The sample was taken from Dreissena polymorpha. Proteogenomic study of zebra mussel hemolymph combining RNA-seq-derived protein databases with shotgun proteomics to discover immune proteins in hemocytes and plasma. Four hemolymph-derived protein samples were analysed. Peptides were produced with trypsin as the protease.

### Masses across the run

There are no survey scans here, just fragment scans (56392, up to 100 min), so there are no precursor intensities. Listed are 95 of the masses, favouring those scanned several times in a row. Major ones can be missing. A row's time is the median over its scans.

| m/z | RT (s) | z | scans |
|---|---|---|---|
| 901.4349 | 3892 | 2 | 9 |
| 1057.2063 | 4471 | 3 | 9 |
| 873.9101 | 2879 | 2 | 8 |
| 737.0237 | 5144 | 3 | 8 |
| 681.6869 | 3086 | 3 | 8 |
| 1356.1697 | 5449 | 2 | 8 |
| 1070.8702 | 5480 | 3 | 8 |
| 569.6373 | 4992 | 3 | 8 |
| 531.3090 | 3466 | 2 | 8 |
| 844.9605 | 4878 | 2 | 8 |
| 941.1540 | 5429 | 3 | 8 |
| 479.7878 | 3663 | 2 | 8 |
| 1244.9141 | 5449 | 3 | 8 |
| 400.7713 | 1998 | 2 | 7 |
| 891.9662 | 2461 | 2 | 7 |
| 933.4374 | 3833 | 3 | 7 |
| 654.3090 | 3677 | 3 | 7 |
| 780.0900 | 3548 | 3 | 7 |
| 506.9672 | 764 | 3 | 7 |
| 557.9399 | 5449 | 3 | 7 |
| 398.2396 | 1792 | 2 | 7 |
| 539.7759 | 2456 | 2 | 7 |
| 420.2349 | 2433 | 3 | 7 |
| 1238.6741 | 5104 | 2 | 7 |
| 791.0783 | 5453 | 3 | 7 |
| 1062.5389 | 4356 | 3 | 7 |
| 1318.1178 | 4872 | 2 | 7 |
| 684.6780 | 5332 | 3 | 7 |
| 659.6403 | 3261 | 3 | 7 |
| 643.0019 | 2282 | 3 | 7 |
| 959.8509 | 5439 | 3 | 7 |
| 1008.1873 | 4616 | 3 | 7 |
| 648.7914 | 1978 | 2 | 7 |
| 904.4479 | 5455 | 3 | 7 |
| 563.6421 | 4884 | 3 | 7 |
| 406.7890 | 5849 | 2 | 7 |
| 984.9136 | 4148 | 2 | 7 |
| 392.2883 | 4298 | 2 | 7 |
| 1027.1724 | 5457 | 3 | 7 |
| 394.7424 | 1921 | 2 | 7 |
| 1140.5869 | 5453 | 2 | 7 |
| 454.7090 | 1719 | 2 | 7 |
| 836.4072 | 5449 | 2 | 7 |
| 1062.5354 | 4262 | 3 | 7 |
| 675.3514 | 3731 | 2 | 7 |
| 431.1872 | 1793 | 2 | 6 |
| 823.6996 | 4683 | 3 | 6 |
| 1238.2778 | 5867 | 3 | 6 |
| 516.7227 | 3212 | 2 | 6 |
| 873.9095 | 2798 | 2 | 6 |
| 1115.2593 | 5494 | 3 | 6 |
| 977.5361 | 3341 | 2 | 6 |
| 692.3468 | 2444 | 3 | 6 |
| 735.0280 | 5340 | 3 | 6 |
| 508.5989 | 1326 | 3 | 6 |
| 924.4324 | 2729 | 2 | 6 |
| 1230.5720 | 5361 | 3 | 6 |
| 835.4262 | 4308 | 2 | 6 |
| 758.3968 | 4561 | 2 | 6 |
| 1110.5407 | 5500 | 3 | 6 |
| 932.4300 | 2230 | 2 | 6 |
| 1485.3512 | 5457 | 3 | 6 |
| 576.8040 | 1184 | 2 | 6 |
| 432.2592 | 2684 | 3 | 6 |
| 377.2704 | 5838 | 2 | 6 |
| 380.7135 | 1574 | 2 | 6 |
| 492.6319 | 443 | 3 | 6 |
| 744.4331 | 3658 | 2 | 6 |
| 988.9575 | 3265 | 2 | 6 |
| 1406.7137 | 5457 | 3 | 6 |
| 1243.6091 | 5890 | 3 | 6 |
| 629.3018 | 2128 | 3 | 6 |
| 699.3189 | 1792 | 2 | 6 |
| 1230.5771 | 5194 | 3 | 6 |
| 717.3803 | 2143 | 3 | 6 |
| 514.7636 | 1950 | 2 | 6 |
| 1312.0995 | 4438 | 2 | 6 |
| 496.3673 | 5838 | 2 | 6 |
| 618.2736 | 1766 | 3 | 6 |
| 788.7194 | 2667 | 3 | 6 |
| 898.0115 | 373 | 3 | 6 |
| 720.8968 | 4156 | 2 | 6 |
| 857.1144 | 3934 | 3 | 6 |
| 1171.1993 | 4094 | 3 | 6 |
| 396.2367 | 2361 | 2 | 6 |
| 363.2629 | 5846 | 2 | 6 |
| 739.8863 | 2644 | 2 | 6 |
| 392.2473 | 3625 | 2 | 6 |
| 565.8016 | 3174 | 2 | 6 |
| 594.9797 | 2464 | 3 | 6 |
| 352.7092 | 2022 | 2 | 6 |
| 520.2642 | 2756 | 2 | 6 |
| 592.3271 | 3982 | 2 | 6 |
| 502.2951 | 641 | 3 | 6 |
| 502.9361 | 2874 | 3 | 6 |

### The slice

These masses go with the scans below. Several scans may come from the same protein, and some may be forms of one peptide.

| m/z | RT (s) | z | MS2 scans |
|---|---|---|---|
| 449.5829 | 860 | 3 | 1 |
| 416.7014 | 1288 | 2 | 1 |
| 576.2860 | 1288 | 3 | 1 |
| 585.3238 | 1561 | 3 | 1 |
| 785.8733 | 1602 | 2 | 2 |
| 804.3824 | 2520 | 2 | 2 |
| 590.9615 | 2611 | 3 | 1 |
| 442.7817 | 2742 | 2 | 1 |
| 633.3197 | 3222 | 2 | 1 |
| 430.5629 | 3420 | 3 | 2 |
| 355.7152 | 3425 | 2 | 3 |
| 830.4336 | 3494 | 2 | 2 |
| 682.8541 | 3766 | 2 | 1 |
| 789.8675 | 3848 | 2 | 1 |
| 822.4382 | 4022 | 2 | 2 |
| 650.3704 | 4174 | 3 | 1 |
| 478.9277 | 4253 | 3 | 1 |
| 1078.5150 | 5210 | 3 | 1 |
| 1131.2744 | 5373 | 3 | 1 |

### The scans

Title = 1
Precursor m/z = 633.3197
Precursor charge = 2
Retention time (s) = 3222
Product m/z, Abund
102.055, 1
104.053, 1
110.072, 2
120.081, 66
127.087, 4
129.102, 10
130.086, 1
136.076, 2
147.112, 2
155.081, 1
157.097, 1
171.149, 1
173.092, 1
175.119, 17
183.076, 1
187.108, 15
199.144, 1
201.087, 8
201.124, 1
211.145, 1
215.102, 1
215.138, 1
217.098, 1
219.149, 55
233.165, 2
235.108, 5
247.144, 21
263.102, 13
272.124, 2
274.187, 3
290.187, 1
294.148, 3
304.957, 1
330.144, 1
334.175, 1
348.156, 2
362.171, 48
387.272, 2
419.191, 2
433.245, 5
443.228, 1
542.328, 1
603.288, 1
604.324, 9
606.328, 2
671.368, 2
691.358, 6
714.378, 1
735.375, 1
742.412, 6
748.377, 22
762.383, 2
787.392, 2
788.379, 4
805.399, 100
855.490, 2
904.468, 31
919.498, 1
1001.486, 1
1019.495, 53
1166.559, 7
Possible sequences:
1. VFDVGGSGC[+57.0215]IVR, 0.99
From: Actin-related protein 2/3 complex subunit 5 (DPMN_111795, A0A9D4KEX7)
Annotation:
* 120.081 = F immonium
* 129.102 = internal VG-CO
* 157.097 = internal VG
* 175.119 = y1
* 187.108 = internal DV-CO
* 215.102 = internal DV
* 219.149 = a2
* 235.108 = internal FD-CO
* 247.144 = b2
* 263.102 = internal FD
* 272.124 = internal DVG
* 274.187 = y2
* 334.175 = a3
* 362.171 = b3
* 387.272 = y3
* 419.191 = internal FDVG
* 443.228 = b4-H2O
* 604.324 = y5
* 691.358 = y6
* 748.377 = y7
* 787.392 = y8-H2O
* 788.379 = y8-NH3
* 805.399 = y8
* 904.468 = y9
* 1001.486 = y10-H2O
* 1019.495 = y10
* 1166.559 = y11

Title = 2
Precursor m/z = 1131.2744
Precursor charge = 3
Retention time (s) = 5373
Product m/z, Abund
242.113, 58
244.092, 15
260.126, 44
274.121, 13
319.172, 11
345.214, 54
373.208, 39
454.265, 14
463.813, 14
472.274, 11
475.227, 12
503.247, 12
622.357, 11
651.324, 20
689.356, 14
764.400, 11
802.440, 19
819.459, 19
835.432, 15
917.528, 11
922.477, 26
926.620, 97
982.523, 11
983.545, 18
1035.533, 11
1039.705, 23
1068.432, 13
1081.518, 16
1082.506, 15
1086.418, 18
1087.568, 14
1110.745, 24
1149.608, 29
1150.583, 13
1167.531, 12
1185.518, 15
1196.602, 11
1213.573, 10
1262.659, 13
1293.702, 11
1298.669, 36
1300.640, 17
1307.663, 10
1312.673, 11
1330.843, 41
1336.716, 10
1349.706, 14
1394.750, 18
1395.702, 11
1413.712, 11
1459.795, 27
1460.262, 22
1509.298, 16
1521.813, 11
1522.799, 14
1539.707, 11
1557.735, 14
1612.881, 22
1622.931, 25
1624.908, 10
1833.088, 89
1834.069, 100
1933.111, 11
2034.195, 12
Possible sequences: unidentified

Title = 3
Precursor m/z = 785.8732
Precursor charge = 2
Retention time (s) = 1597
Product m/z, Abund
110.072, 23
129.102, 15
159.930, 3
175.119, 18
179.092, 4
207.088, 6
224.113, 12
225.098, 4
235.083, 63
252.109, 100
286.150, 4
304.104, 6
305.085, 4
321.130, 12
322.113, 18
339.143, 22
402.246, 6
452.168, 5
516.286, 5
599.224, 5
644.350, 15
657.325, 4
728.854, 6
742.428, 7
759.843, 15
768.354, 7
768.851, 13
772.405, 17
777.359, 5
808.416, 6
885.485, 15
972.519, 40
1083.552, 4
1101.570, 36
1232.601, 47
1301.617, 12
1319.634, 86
Possible sequences:
1. NHSMESLQQNVQR, 0.99
From: 60S ribosomal protein L13 (DPMN_177720, A0A9D4IKG3)
Annotation:
* 110.072 = H immonium
* 175.119 = y1
* 207.088 = internal HS-H2O
* 224.113 = a2
* 225.098 = internal HS
* 235.083 = b2-NH3
* 252.109 = b2
* 286.150 = y2-NH3
* 321.130 = b3-H2O
* 322.113 = b3-NH3
* 339.143 = b3
* 402.246 = y3
* 452.168 = b4-H2O
* 516.286 = y4
* 599.224 = b5
* 644.350 = y5
* 728.854 = y12²⁺
* 772.405 = y6
* 777.359 = p-NH3²⁺
* 885.485 = y7
* 972.519 = y8
* 1083.552 = y9-H2O
* 1101.570 = y9
* 1232.601 = y10
* 1301.617 = y11-H2O
* 1319.634 = y11

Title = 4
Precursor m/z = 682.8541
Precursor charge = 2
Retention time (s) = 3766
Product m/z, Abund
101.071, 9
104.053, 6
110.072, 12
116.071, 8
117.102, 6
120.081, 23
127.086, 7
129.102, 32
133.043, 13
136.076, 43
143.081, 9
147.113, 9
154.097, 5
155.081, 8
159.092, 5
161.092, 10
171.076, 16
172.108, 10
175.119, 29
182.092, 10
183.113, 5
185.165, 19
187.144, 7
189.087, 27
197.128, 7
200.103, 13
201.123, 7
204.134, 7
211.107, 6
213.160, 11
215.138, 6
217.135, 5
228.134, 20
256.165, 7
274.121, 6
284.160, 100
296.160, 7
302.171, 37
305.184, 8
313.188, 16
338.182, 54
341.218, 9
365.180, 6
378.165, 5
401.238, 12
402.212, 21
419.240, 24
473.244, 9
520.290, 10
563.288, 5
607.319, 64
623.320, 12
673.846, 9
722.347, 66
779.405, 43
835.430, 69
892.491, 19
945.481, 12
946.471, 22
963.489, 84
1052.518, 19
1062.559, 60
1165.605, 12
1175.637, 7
Possible sequences:
1. QALC[+57.0215]IGVAVDYR, 0.99
From: 60S ribosomal protein L13 (DPMN_177720, A0A9D4IKG3)
Annotation:
* 101.071 = a1
* 133.043 = C(cam) immonium
* 136.076 = Y immonium
* 172.108 = a2
* 175.119 = y1
* 182.092 = b2-H2O
* 200.103 = b2
* 228.134 = internal GVA
* 296.160 = b3-NH3
* 313.188 = b3
* 338.182 = y2
* 341.218 = internal IGVA
* 378.165 = internal VDY
* 623.320 = y5
* 673.846 = p-H2O²⁺
* 779.405 = y7
* 892.491 = y8
* 1052.518 = y9
* 1165.605 = y10
Likely interfering peptide: STIVQIDSTPFR [z=2] - b2 189.087, b3 302.171, b4 401.238, y3 419.240, y4 520.290, y5 607.319, y6 722.347, y7 835.430, y8 963.489, y9 1062.559, y10 1175.637

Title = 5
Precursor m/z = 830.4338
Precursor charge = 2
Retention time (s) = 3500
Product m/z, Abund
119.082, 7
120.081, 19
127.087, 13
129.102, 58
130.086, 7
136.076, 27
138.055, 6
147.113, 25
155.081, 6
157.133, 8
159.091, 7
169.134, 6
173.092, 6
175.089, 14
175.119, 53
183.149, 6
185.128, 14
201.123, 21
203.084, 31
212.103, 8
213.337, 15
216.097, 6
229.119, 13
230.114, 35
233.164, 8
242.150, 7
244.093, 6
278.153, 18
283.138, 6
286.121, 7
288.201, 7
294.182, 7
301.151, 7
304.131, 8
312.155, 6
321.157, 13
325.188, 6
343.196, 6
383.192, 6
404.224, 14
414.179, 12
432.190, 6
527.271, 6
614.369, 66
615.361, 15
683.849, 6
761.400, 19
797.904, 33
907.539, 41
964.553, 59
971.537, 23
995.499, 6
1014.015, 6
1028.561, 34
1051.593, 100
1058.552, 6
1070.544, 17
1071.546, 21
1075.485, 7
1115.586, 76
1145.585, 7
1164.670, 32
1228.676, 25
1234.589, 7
Possible sequences:
1. MATQLSGPLM[+15.9949]PITQR, 0.99
From: 60S ribosomal protein L13 (DPMN_177720, A0A9D4IKG3)
Annotation:
* 175.089 = a2
* 175.119 = y1
* 203.084 = b2
* 283.138 = internal ATQ-H2O
* 286.121 = b3-H2O
* 301.151 = internal ATQ
* 304.131 = b3
* 325.188 = internal TQL-H2O
* 343.196 = internal TQL
* 404.224 = y3
* 414.179 = b4-H2O
* 432.190 = b4
* 527.271 = b5-H2O
* 614.369 = y5
* 761.400 = y6
* 907.539 = y8-CH4SO
* 964.553 = y9-CH4SO
* 971.537 = y8
* 1028.561 = y9
* 1051.593 = y10-CH4SO
* 1115.586 = y10
* 1164.670 = y11-CH4SO
* 1228.676 = y11

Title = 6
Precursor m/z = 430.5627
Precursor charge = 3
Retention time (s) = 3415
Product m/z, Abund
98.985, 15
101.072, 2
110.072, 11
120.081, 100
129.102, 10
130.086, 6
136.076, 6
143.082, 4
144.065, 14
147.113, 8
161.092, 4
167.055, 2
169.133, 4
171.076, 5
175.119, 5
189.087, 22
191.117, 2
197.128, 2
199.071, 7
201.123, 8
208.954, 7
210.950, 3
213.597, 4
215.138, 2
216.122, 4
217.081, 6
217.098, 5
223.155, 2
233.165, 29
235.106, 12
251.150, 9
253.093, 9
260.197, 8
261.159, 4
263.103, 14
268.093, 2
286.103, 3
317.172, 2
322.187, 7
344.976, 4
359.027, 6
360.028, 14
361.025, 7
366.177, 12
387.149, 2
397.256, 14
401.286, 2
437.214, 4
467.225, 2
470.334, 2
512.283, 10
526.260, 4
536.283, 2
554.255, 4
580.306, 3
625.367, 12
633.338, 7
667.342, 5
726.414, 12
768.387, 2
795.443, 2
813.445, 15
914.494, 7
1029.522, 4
Possible sequences:
1. LFDTSTLDHLK, 0.99
From: Eukaryotic translation initiation factor 3 subunit I (DPMN_105001, A0A9D4HBJ0)
Annotation:
* 110.072 = H immonium
* 120.081 = F immonium
* 129.102 = y1-H2O
* 130.086 = y1-NH3
* 147.113 = y1
* 161.092 = internal TS-CO
* 171.076 = internal TS-H2O
* 189.087 = internal TS
* 197.128 = internal TL-H2O
* 199.071 = internal DT-H2O
* 215.138 = internal TL
* 217.081 = internal DT
* 223.155 = internal HL-CO
* 233.165 = a2
* 235.106 = internal FD-CO
* 251.150 = internal HL
* 253.093 = internal DH
* 260.197 = y2
* 261.159 = b2
* 263.103 = internal FD
* 366.177 = internal LDH
* 397.256 = y3
* 467.225 = internal TLDH
* 512.283 = y4
* 625.367 = y5
* 726.414 = y6
* 795.443 = y7-H2O
* 813.445 = y7
* 914.494 = y8
* 1029.522 = y9

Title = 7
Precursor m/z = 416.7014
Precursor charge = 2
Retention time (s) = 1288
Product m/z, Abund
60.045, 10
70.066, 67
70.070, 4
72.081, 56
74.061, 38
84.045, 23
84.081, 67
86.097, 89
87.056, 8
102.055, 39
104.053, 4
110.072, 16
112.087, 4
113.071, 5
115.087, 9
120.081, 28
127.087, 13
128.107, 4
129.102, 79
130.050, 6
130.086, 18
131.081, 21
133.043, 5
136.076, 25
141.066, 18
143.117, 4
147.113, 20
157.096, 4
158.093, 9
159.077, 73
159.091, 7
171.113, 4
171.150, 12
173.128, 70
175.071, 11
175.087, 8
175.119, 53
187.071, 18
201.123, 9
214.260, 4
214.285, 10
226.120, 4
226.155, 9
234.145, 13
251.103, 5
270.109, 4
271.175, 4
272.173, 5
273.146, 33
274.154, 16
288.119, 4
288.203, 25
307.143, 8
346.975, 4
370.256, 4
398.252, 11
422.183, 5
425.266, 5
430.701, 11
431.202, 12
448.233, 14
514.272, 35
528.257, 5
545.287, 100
Possible sequences:
1. TGEPC[+57.0215]IR, 0.99
From: Eukaryotic translation initiation factor 3 subunit I (DPMN_105001, A0A9D4HBJ0)
Annotation:
* 70.066 = P immonium
* 74.061 = a1
* 84.045 = E-H2O immonium
* 86.097 = L/I immonium
* 102.055 = E immonium
* 112.087 = R-NH3 immonium
* 131.081 = a2
* 133.043 = C(cam) immonium
* 141.066 = b2-H2O
* 158.093 = y1-NH3
* 159.077 = b2
* 175.119 = y1
* 187.071 = internal GE
* 270.109 = b3-H2O
* 271.175 = y2-NH3
* 273.146 = y4²⁺
* 288.119 = b3
* 288.203 = y2
* 448.233 = y3
* 528.257 = y4-NH3
* 545.287 = y4

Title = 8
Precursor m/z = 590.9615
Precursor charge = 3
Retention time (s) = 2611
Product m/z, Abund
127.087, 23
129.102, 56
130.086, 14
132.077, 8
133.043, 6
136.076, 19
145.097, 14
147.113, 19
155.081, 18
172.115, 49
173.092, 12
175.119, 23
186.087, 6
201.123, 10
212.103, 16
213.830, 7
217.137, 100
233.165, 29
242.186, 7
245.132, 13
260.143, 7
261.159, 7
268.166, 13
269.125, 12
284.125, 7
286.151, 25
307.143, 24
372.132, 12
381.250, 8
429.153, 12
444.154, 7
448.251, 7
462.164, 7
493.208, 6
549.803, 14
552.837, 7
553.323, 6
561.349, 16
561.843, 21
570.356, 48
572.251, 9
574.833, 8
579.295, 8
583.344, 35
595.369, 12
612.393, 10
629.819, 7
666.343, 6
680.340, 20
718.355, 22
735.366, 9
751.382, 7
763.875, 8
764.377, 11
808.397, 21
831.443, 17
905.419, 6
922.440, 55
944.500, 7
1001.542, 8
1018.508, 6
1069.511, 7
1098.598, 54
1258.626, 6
Possible sequences:
1. MLGPNC[+57.0215]PGIIKPGEC[+57.0215]K, 0.99
From: Succinate--CoA ligase [ADP/GDP-forming] subunit alpha, mitochondrial (DPMN_165369, A0A9D4IWB7)
Annotation:
* 129.102 = y1-H2O
* 130.086 = y1-NH3
* 133.043 = C(cam) immonium
* 147.113 = y1
* 217.137 = a2
* 245.132 = b2
* 268.166 = internal LGP
* 269.125 = internal GPN
* 284.125 = internal PGE
* 307.143 = y2
* 372.132 = internal PNC[+57.0215]
* 381.250 = internal PGII
* 429.153 = internal GPNC[+57.0215]
* 444.154 = internal PGEC[+57.0215]
* 493.208 = y4
* 549.803 = y10²⁺
* 572.251 = y5-H2O
* 629.819 = y11²⁺
* 718.355 = y6
* 735.366 = y13²⁺
* 763.875 = y14²⁺
* 764.377 = y14²⁺+i
* 831.443 = y7
* 1001.542 = y9
* 1098.598 = y10
* 1258.626 = y11

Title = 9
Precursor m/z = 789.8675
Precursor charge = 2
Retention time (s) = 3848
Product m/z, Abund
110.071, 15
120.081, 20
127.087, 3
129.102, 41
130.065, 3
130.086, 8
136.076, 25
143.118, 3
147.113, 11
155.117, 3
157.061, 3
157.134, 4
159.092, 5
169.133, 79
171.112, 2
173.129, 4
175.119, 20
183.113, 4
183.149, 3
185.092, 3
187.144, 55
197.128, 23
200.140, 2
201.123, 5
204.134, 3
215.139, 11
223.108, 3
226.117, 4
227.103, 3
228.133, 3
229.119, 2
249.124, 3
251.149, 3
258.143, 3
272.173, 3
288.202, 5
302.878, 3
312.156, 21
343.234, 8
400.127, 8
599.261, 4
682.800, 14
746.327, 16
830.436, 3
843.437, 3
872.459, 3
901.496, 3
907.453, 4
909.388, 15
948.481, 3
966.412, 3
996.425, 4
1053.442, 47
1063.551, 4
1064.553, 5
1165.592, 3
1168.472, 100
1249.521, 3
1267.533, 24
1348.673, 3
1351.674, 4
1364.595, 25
Possible sequences:
1. TIPVDGSYFC[+57.0215]YTR, 0.99
From: Omega-crystallin (DPMN_103498, A0A9D4K2E0)
Annotation:
* 120.081 = F immonium
* 136.076 = Y immonium
* 175.119 = y1
* 187.144 = a2
* 197.128 = b2-H2O
* 215.139 = b2
* 312.156 = internal PVD
* 599.261 = y4
* 682.800 = y11²⁺
* 746.327 = y5
* 909.388 = y6
* 996.425 = y7
* 1053.442 = y8
* 1168.472 = y9
* 1249.521 = y10-H2O
* 1267.533 = y10
* 1364.595 = y11

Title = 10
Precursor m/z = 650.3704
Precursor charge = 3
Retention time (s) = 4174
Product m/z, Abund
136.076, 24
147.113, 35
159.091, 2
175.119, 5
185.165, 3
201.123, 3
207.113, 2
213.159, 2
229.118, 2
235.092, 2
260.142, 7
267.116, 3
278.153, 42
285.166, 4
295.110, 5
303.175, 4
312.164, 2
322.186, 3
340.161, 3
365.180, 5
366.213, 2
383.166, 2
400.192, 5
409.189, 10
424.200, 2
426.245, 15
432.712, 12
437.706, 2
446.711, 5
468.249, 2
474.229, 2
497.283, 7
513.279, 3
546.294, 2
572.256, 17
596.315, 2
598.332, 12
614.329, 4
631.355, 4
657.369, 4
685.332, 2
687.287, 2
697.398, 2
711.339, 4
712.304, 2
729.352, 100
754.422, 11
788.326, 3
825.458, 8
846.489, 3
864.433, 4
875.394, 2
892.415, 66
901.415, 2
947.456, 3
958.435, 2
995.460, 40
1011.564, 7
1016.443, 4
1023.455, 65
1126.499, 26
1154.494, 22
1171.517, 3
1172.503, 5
Possible sequences:
1. GPNAKPVISFIAGVTAPPGR, 0.90
From: Succinate--CoA ligase [ADP/GDP-forming] subunit alpha, mitochondrial (DPMN_165369, A0A9D4IWB7)
Annotation:
* 175.119 = y1
* 312.164 = y3-NH3
* 340.161 = b4
* 426.245 = y4
* 497.283 = y5
* 598.332 = y6
* 697.398 = y7
* 754.422 = y8
* 825.458 = y9
* 846.489 = b9-H2O
* 1011.564 = b10

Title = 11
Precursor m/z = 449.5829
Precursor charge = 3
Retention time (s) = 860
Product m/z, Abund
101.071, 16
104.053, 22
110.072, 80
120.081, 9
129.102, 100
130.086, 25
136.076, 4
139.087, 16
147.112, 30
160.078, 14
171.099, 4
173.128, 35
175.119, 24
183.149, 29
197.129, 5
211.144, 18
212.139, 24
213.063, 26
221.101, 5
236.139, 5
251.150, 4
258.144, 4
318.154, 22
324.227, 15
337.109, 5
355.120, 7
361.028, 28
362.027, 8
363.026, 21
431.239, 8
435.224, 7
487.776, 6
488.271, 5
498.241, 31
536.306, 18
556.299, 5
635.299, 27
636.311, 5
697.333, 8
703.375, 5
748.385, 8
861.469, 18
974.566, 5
Possible sequences:
1. M[+15.9949]KPILLHGHER, 0.99
From: Eukaryotic translation initiation factor 3 subunit I (DPMN_105001, A0A9D4HBJ0)
Annotation:
* 104.053 = M immonium
* 110.072 = H immonium
* 175.119 = y1
* 212.139 = b2-CH4SO
* 318.154 = y5²⁺
* 324.227 = internal PIL
* 431.239 = y7²⁺
* 487.776 = y8²⁺
* 498.241 = y4
* 536.306 = y9²⁺
* 635.299 = y5
* 748.385 = y6
* 861.469 = y7

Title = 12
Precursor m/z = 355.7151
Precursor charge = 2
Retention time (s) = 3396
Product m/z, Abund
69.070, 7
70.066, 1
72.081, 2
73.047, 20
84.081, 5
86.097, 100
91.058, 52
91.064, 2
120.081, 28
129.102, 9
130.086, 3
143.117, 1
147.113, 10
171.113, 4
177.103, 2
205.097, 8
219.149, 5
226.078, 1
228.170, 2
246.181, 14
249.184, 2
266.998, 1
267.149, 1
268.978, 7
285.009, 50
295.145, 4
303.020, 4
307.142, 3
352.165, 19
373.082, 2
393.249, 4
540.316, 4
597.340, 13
Possible sequences: no reliable match

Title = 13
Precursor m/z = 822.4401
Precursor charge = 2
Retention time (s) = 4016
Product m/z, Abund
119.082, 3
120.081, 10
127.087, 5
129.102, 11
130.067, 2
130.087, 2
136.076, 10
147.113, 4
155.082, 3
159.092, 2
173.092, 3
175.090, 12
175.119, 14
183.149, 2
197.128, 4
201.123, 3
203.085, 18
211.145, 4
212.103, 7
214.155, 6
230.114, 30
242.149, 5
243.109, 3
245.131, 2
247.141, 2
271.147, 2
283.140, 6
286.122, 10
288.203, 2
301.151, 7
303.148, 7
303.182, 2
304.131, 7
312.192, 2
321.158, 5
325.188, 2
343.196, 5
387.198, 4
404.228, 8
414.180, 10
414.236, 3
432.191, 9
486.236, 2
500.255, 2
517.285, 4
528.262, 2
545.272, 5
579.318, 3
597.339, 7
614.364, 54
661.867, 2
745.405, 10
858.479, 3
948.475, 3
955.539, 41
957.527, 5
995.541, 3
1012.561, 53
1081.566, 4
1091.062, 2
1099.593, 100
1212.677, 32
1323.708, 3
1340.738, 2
Relative to scan 5, this peptide measures about 15.99 Da lighter. The peaks in common include that scan's b2, b3, b4, y1, y3 and y5. Shifted by that mass: that scan's y6 to 745.405, y8 to 955.539, y9 to 1012.561, y10 to 1099.593, y11 to 1212.677.
Possible sequences:
1. MATQLSGPLMPITQR, 0.90
From: 60S ribosomal protein L13 (DPMN_177720, A0A9D4IKG3)
Annotation:
* 127.087 = internal GP-CO
* 155.082 = internal GP
* 173.092 = internal AT
* 175.090 = a2
* 175.119 = y1
* 183.149 = internal PL-CO
* 201.123 = internal LS
* 203.085 = b2
* 211.145 = internal PL
* 212.103 = internal TQ-H2O
* 214.155 = internal QL-CO
* 230.114 = internal TQ
* 242.149 = internal QL
* 245.131 = internal LM
* 283.140 = internal ATQ-H2O
* 286.122 = b3-H2O
* 301.151 = internal ATQ
* 303.182 = y2
* 304.131 = b3
* 312.192 = internal PIT
* 325.188 = internal TQL-H2O
* 343.196 = internal TQL
* 387.198 = y3-NH3
* 404.228 = y3
* 414.180 = b4-H2O
* 414.236 = internal ATQL
* 432.191 = b4
* 545.272 = b5
* 597.339 = y5-NH3
* 614.364 = y5
* 661.867 = y12-H2O²⁺
* 745.405 = y6
* 858.479 = y7
* 955.539 = y8
* 995.541 = y9-NH3
* 1012.561 = y9
* 1099.593 = y10
* 1212.677 = y11
* 1323.708 = y12-NH3
* 1340.738 = y12

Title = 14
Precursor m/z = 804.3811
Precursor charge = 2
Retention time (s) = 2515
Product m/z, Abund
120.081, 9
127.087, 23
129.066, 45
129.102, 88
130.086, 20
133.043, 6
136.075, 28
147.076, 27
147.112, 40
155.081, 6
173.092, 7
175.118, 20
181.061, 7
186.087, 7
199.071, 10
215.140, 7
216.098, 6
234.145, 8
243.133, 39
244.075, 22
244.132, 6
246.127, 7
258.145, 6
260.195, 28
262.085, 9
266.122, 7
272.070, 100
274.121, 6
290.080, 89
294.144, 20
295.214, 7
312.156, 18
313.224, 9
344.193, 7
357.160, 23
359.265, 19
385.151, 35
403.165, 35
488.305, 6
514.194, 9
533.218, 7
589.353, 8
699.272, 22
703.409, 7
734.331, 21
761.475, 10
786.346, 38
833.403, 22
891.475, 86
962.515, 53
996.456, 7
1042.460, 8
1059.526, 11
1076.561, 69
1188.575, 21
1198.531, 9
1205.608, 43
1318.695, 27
Possible sequences:
1. EC[+57.0215]LENASTNTEVLK, 0.99
From: Uncharacterized protein (DPMN_174094, A0A9D4E2U0)
Annotation:
* 129.102 = y1-H2O
* 130.086 = y1-NH3
* 133.043 = C(cam) immonium
* 147.112 = y1
* 186.087 = internal NA
* 215.140 = internal LE-CO
* 216.098 = internal TN
* 243.133 = internal LE
* 246.127 = internal C[+57.0215]L-CO
* 260.195 = y2
* 262.085 = a2
* 272.070 = b2-H2O
* 274.121 = internal C[+57.0215]L
* 290.080 = b2
* 359.265 = y3
* 385.151 = b3-H2O
* 403.165 = b3
* 488.305 = y4
* 514.194 = b4-H2O
* 589.353 = y5
* 699.272 = b6-H2O
* 703.409 = y6
* 891.475 = y8
* 962.515 = y9
* 1059.526 = y10-NH3
* 1076.561 = y10
* 1188.575 = y11-NH3
* 1205.608 = y11
* 1318.695 = y12

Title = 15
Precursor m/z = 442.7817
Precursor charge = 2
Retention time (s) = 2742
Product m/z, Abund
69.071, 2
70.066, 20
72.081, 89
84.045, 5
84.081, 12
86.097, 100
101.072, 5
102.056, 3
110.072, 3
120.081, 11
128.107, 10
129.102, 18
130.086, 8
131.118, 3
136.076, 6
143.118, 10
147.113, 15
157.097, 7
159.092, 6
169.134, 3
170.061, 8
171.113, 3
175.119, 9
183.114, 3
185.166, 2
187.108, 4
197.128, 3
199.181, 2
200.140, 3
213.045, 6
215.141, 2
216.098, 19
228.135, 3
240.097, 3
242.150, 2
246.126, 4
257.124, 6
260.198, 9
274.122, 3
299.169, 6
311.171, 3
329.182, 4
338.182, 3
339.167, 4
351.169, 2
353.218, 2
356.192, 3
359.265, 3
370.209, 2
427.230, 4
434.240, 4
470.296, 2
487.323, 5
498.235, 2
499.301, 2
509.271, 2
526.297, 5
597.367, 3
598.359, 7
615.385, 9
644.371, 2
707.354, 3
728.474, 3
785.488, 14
Possible sequences:
1. VGIQQVLK, 0.99
From: Uncharacterized protein (DPMN_113837, A0A9D4QR66)
Annotation:
* 72.081 = V immonium
* 84.045 = Q-NH3 immonium
* 84.081 = K-NH3 immonium
* 86.097 = L/I immonium
* 101.072 = Q immonium
* 129.102 = a2
* 130.086 = y1-NH3
* 143.118 = internal GI-CO
* 147.113 = y1
* 157.097 = b2
* 171.113 = internal GI
* 200.140 = internal QV-CO
* 228.135 = internal QV
* 242.150 = internal IQ
* 257.124 = internal QQ
* 260.198 = y2
* 299.169 = internal GIQ
* 356.192 = internal QQV
* 359.265 = y3
* 370.209 = internal IQQ
* 427.230 = internal GIQQ
* 470.296 = y4-NH3
* 487.323 = y4
* 509.271 = b5-NH3
* 526.297 = b5
* 598.359 = y5-NH3
* 615.385 = y5
* 728.474 = y6
* 785.488 = y7

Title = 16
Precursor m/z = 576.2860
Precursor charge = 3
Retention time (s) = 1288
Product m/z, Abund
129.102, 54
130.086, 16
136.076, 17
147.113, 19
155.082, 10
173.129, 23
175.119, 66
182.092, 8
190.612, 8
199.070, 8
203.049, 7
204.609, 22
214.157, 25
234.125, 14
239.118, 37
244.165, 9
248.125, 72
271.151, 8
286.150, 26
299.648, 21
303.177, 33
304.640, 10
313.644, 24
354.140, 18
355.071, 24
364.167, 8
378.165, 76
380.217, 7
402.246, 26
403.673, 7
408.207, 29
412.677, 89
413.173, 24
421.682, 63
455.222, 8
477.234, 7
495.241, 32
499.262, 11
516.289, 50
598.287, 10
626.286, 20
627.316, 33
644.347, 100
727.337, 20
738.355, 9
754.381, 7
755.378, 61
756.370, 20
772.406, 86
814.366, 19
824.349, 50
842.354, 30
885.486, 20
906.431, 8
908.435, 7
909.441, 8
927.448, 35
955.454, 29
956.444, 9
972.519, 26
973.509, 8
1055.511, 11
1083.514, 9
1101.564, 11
Compared with scan 3, the neutral mass is about 156.10 Da heavier. Shared peaks include scan 3's y1, y3, y4, y5, y6, y7, y8 and y9. Shifted by that mass: scan 3's b2 to 408.207 (b3 here), b3 to 495.241 (b4 here).
Possible sequences:
1. RNHSMESLQQNVQR, 0.99
From: 60S ribosomal protein L13 (DPMN_177720, A0A9D4IKG3)
Annotation:
* 175.119 = y1
* 204.609 = b3²⁺
* 239.118 = b4-H2O²⁺
* 248.125 = b4²⁺
* 271.151 = b2
* 286.150 = y2-NH3
* 303.177 = y2
* 304.640 = b5-H2O²⁺
* 313.644 = b5²⁺
* 378.165 = b6²⁺
* 380.217 = a3
* 402.246 = y3
* 408.207 = b3
* 412.677 = b7-H2O²⁺
* 413.173 = b7-NH3²⁺
* 421.682 = b7²⁺
* 477.234 = b4-H2O
* 495.241 = b4
* 499.262 = y4-NH3
* 516.289 = y4
* 598.287 = a5
* 626.286 = b5
* 627.316 = y5-NH3
* 644.347 = y5
* 755.378 = y6-NH3
* 772.406 = y6
* 814.366 = a7
* 824.349 = b7-H2O
* 842.354 = b7
* 885.486 = y7
* 927.448 = a8
* 955.454 = b8
* 972.519 = y8
* 1055.511 = a9
* 1083.514 = b9
* 1101.564 = y9

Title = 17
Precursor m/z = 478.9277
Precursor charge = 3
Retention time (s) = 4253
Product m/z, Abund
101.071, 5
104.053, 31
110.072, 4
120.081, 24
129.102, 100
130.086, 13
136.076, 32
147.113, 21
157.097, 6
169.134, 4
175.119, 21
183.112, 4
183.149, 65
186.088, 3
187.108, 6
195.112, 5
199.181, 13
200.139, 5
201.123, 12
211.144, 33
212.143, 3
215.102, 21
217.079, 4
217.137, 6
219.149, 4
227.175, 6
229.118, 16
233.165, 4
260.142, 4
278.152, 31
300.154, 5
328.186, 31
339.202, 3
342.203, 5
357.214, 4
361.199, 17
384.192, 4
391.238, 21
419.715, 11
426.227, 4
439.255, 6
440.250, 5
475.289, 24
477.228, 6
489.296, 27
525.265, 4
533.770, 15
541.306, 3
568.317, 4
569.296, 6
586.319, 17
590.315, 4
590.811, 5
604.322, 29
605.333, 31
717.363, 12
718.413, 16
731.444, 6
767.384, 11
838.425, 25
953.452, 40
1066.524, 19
Possible sequences:
1. KLDTQMLDVLMK, 0.99
From: Actin-related protein 2/3 complex subunit 5 (DPMN_111795, A0A9D4KEX7)
Annotation:
* 101.071 = Q immonium
* 104.053 = M immonium
* 129.102 = y1-H2O
* 130.086 = y1-NH3
* 147.113 = y1
* 260.142 = y2-H2O
* 278.152 = y2
* 328.186 = internal LDV
* 339.202 = b3-H2O
* 357.214 = b3
* 391.238 = y3
* 440.250 = b4-H2O
* 568.317 = b5-H2O
* 569.296 = b5-NH3
* 586.319 = b5
* 605.333 = y5
* 717.363 = b6
* 718.413 = y6
Likely interfering peptide: GVPLLDAYDKWR [z=3] - b2 157.097, y1 175.119, y2 361.199, y3 489.296, y4 604.322, y5 767.384, y6 838.425, y7 953.452, y8 1066.524

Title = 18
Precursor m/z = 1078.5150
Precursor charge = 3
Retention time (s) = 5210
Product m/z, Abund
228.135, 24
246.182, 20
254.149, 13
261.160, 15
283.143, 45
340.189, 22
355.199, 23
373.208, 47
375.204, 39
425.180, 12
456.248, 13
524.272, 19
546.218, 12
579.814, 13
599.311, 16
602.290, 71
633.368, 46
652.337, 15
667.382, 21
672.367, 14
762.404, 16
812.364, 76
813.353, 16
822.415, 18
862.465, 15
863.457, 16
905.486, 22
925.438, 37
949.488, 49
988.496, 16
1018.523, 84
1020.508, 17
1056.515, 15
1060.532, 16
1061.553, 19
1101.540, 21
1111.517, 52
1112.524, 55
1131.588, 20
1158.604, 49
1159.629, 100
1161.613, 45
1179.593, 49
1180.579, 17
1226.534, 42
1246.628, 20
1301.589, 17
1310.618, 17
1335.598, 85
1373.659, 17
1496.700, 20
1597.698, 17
Possible sequences:
1. ITSAIWGPLEQYIVTGM[+15.9949]EDGEIC[+57.0215]QYDVK selected as M+2, 0.85
From: Eukaryotic translation initiation factor 3 subunit I (DPMN_105001, A0A9D4HBJ0)
Annotation:
* 246.182 = y2
* 340.189 = internal PLE
* 355.199 = b4-H2O
* 373.208 = b4
* 524.272 = y4
* 652.337 = y5
* 672.367 = b6
* 812.364 = y6
* 925.438 = y7
* 1056.515 = p-CH4SO³⁺
* 1111.517 = y9
* 1112.524 = y9+i
* 1179.593 = b11-NH3
* 1226.534 = y10

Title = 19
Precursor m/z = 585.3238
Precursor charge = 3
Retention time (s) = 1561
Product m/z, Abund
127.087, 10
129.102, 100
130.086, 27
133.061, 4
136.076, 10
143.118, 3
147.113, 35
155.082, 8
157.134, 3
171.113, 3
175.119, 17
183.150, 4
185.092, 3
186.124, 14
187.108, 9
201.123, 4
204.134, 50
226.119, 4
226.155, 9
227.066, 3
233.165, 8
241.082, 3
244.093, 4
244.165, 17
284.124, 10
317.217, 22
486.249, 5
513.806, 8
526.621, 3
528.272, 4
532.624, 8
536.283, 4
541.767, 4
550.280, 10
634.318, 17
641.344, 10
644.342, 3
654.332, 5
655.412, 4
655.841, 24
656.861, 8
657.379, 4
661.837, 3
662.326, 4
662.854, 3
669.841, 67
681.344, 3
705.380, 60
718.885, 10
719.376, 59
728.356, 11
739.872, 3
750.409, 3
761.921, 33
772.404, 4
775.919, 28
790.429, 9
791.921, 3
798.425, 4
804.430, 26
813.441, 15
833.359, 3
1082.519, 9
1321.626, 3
Possible sequences:
1. LAEREESRQPAAVLGK, 0.99
From: Uncharacterized protein (DPMN_012486, A0A9D4S1E7)
Annotation:
* 129.102 = y1-H2O
* 130.086 = y1-NH3
* 143.118 = internal AV-CO
* 147.113 = y1
* 157.134 = a2
* 171.113 = internal AV
* 186.124 = y2-H2O
* 187.108 = y2-NH3
* 204.134 = y2
* 226.119 = internal QP
* 244.165 = y5²⁺
* 317.217 = y3
* 486.249 = b8²⁺
* 513.806 = y10²⁺
* 541.767 = b9-NH3²⁺
* 550.280 = b9²⁺
* 634.318 = b11²⁺
* 655.412 = y7
* 669.841 = b12²⁺
* 719.376 = b13²⁺
* 728.356 = b6
* 775.919 = b14²⁺
* 804.430 = b15²⁺
* 1082.519 = b9-NH3

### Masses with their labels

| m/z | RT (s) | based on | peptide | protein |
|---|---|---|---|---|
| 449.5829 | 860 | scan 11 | M[+15.9949]KPILLHGHER | Eukaryotic translation initiation factor 3 subunit I (A0A9D4HBJ0) |
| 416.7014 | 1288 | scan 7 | TGEPC[+57.0215]IR | Eukaryotic translation initiation factor 3 subunit I (A0A9D4HBJ0) |
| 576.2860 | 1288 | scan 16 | RNHSMESLQQNVQR | 60S ribosomal protein L13 (A0A9D4IKG3) |
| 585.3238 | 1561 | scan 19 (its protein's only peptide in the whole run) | LAEREESRQPAAVLGK | Uncharacterized protein (A0A9D4S1E7) (rests on one peptide) |
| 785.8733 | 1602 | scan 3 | NHSMESLQQNVQR | 60S ribosomal protein L13 (A0A9D4IKG3) |
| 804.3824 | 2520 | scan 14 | EC[+57.0215]LENASTNTEVLK | Uncharacterized protein (A0A9D4E2U0) |
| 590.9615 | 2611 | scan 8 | MLGPNC[+57.0215]PGIIKPGEC[+57.0215]K | Succinate--CoA ligase [ADP/GDP-forming] subunit alpha, mitochondrial (A0A9D4IWB7) |
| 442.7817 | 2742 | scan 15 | VGIQQVLK | Uncharacterized protein (A0A9D4QR66) |
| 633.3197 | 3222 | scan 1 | VFDVGGSGC[+57.0215]IVR | Actin-related protein 2/3 complex subunit 5 (A0A9D4KEX7) |
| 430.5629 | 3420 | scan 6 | LFDTSTLDHLK | Eukaryotic translation initiation factor 3 subunit I (A0A9D4HBJ0) |
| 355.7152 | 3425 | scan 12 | unknown | - |
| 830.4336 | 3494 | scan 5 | MATQLSGPLM[+15.9949]PITQR | 60S ribosomal protein L13 (A0A9D4IKG3) |
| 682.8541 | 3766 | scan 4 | QALC[+57.0215]IGVAVDYR | 60S ribosomal protein L13 (A0A9D4IKG3) |
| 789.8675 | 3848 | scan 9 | TIPVDGSYFC[+57.0215]YTR | Omega-crystallin (A0A9D4K2E0) |
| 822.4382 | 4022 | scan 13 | MATQLSGPLMPITQR | 60S ribosomal protein L13 (A0A9D4IKG3) |
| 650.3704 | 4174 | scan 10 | GPNAKPVISFIAGVTAPPGR | Succinate--CoA ligase [ADP/GDP-forming] subunit alpha, mitochondrial (A0A9D4IWB7) |
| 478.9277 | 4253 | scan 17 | KLDTQMLDVLMK | Actin-related protein 2/3 complex subunit 5 (A0A9D4KEX7) |
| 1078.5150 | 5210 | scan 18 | ITSAIWGPLEQYIVTGM[+15.9949]EDGEIC[+57.0215]QYDVK selected as M+2 | Eukaryotic translation initiation factor 3 subunit I (A0A9D4HBJ0) |
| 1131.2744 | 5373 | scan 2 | unknown | - |

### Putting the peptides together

- Scans 1 and 17: 2 peptides of Actin-related protein 2/3 complex subunit 5 (DPMN_111795, A0A9D4KEX7). These scans cover residues 83-94 and 118-129 of its 137 residues.
- Scans 3, 4, 5, 13 and 16: 4 peptides of 60S ribosomal protein L13 (DPMN_177720, A0A9D4IKG3). These scans cover residues 90-101, 103-116 and 146-160 of its 219 residues.
- Scans 6, 7, 11 and 18: 4 peptides of Eukaryotic translation initiation factor 3 subunit I (DPMN_105001, A0A9D4HBJ0). These scans cover residues 1-11, 135-141, 149-176 and 214-224 of its 325 residues.
- Scans 8 and 10: 2 peptides of Succinate--CoA ligase [ADP/GDP-forming] subunit alpha, mitochondrial (DPMN_165369, A0A9D4IWB7). These scans cover residues 146-161 and 255-274 of its 325 residues.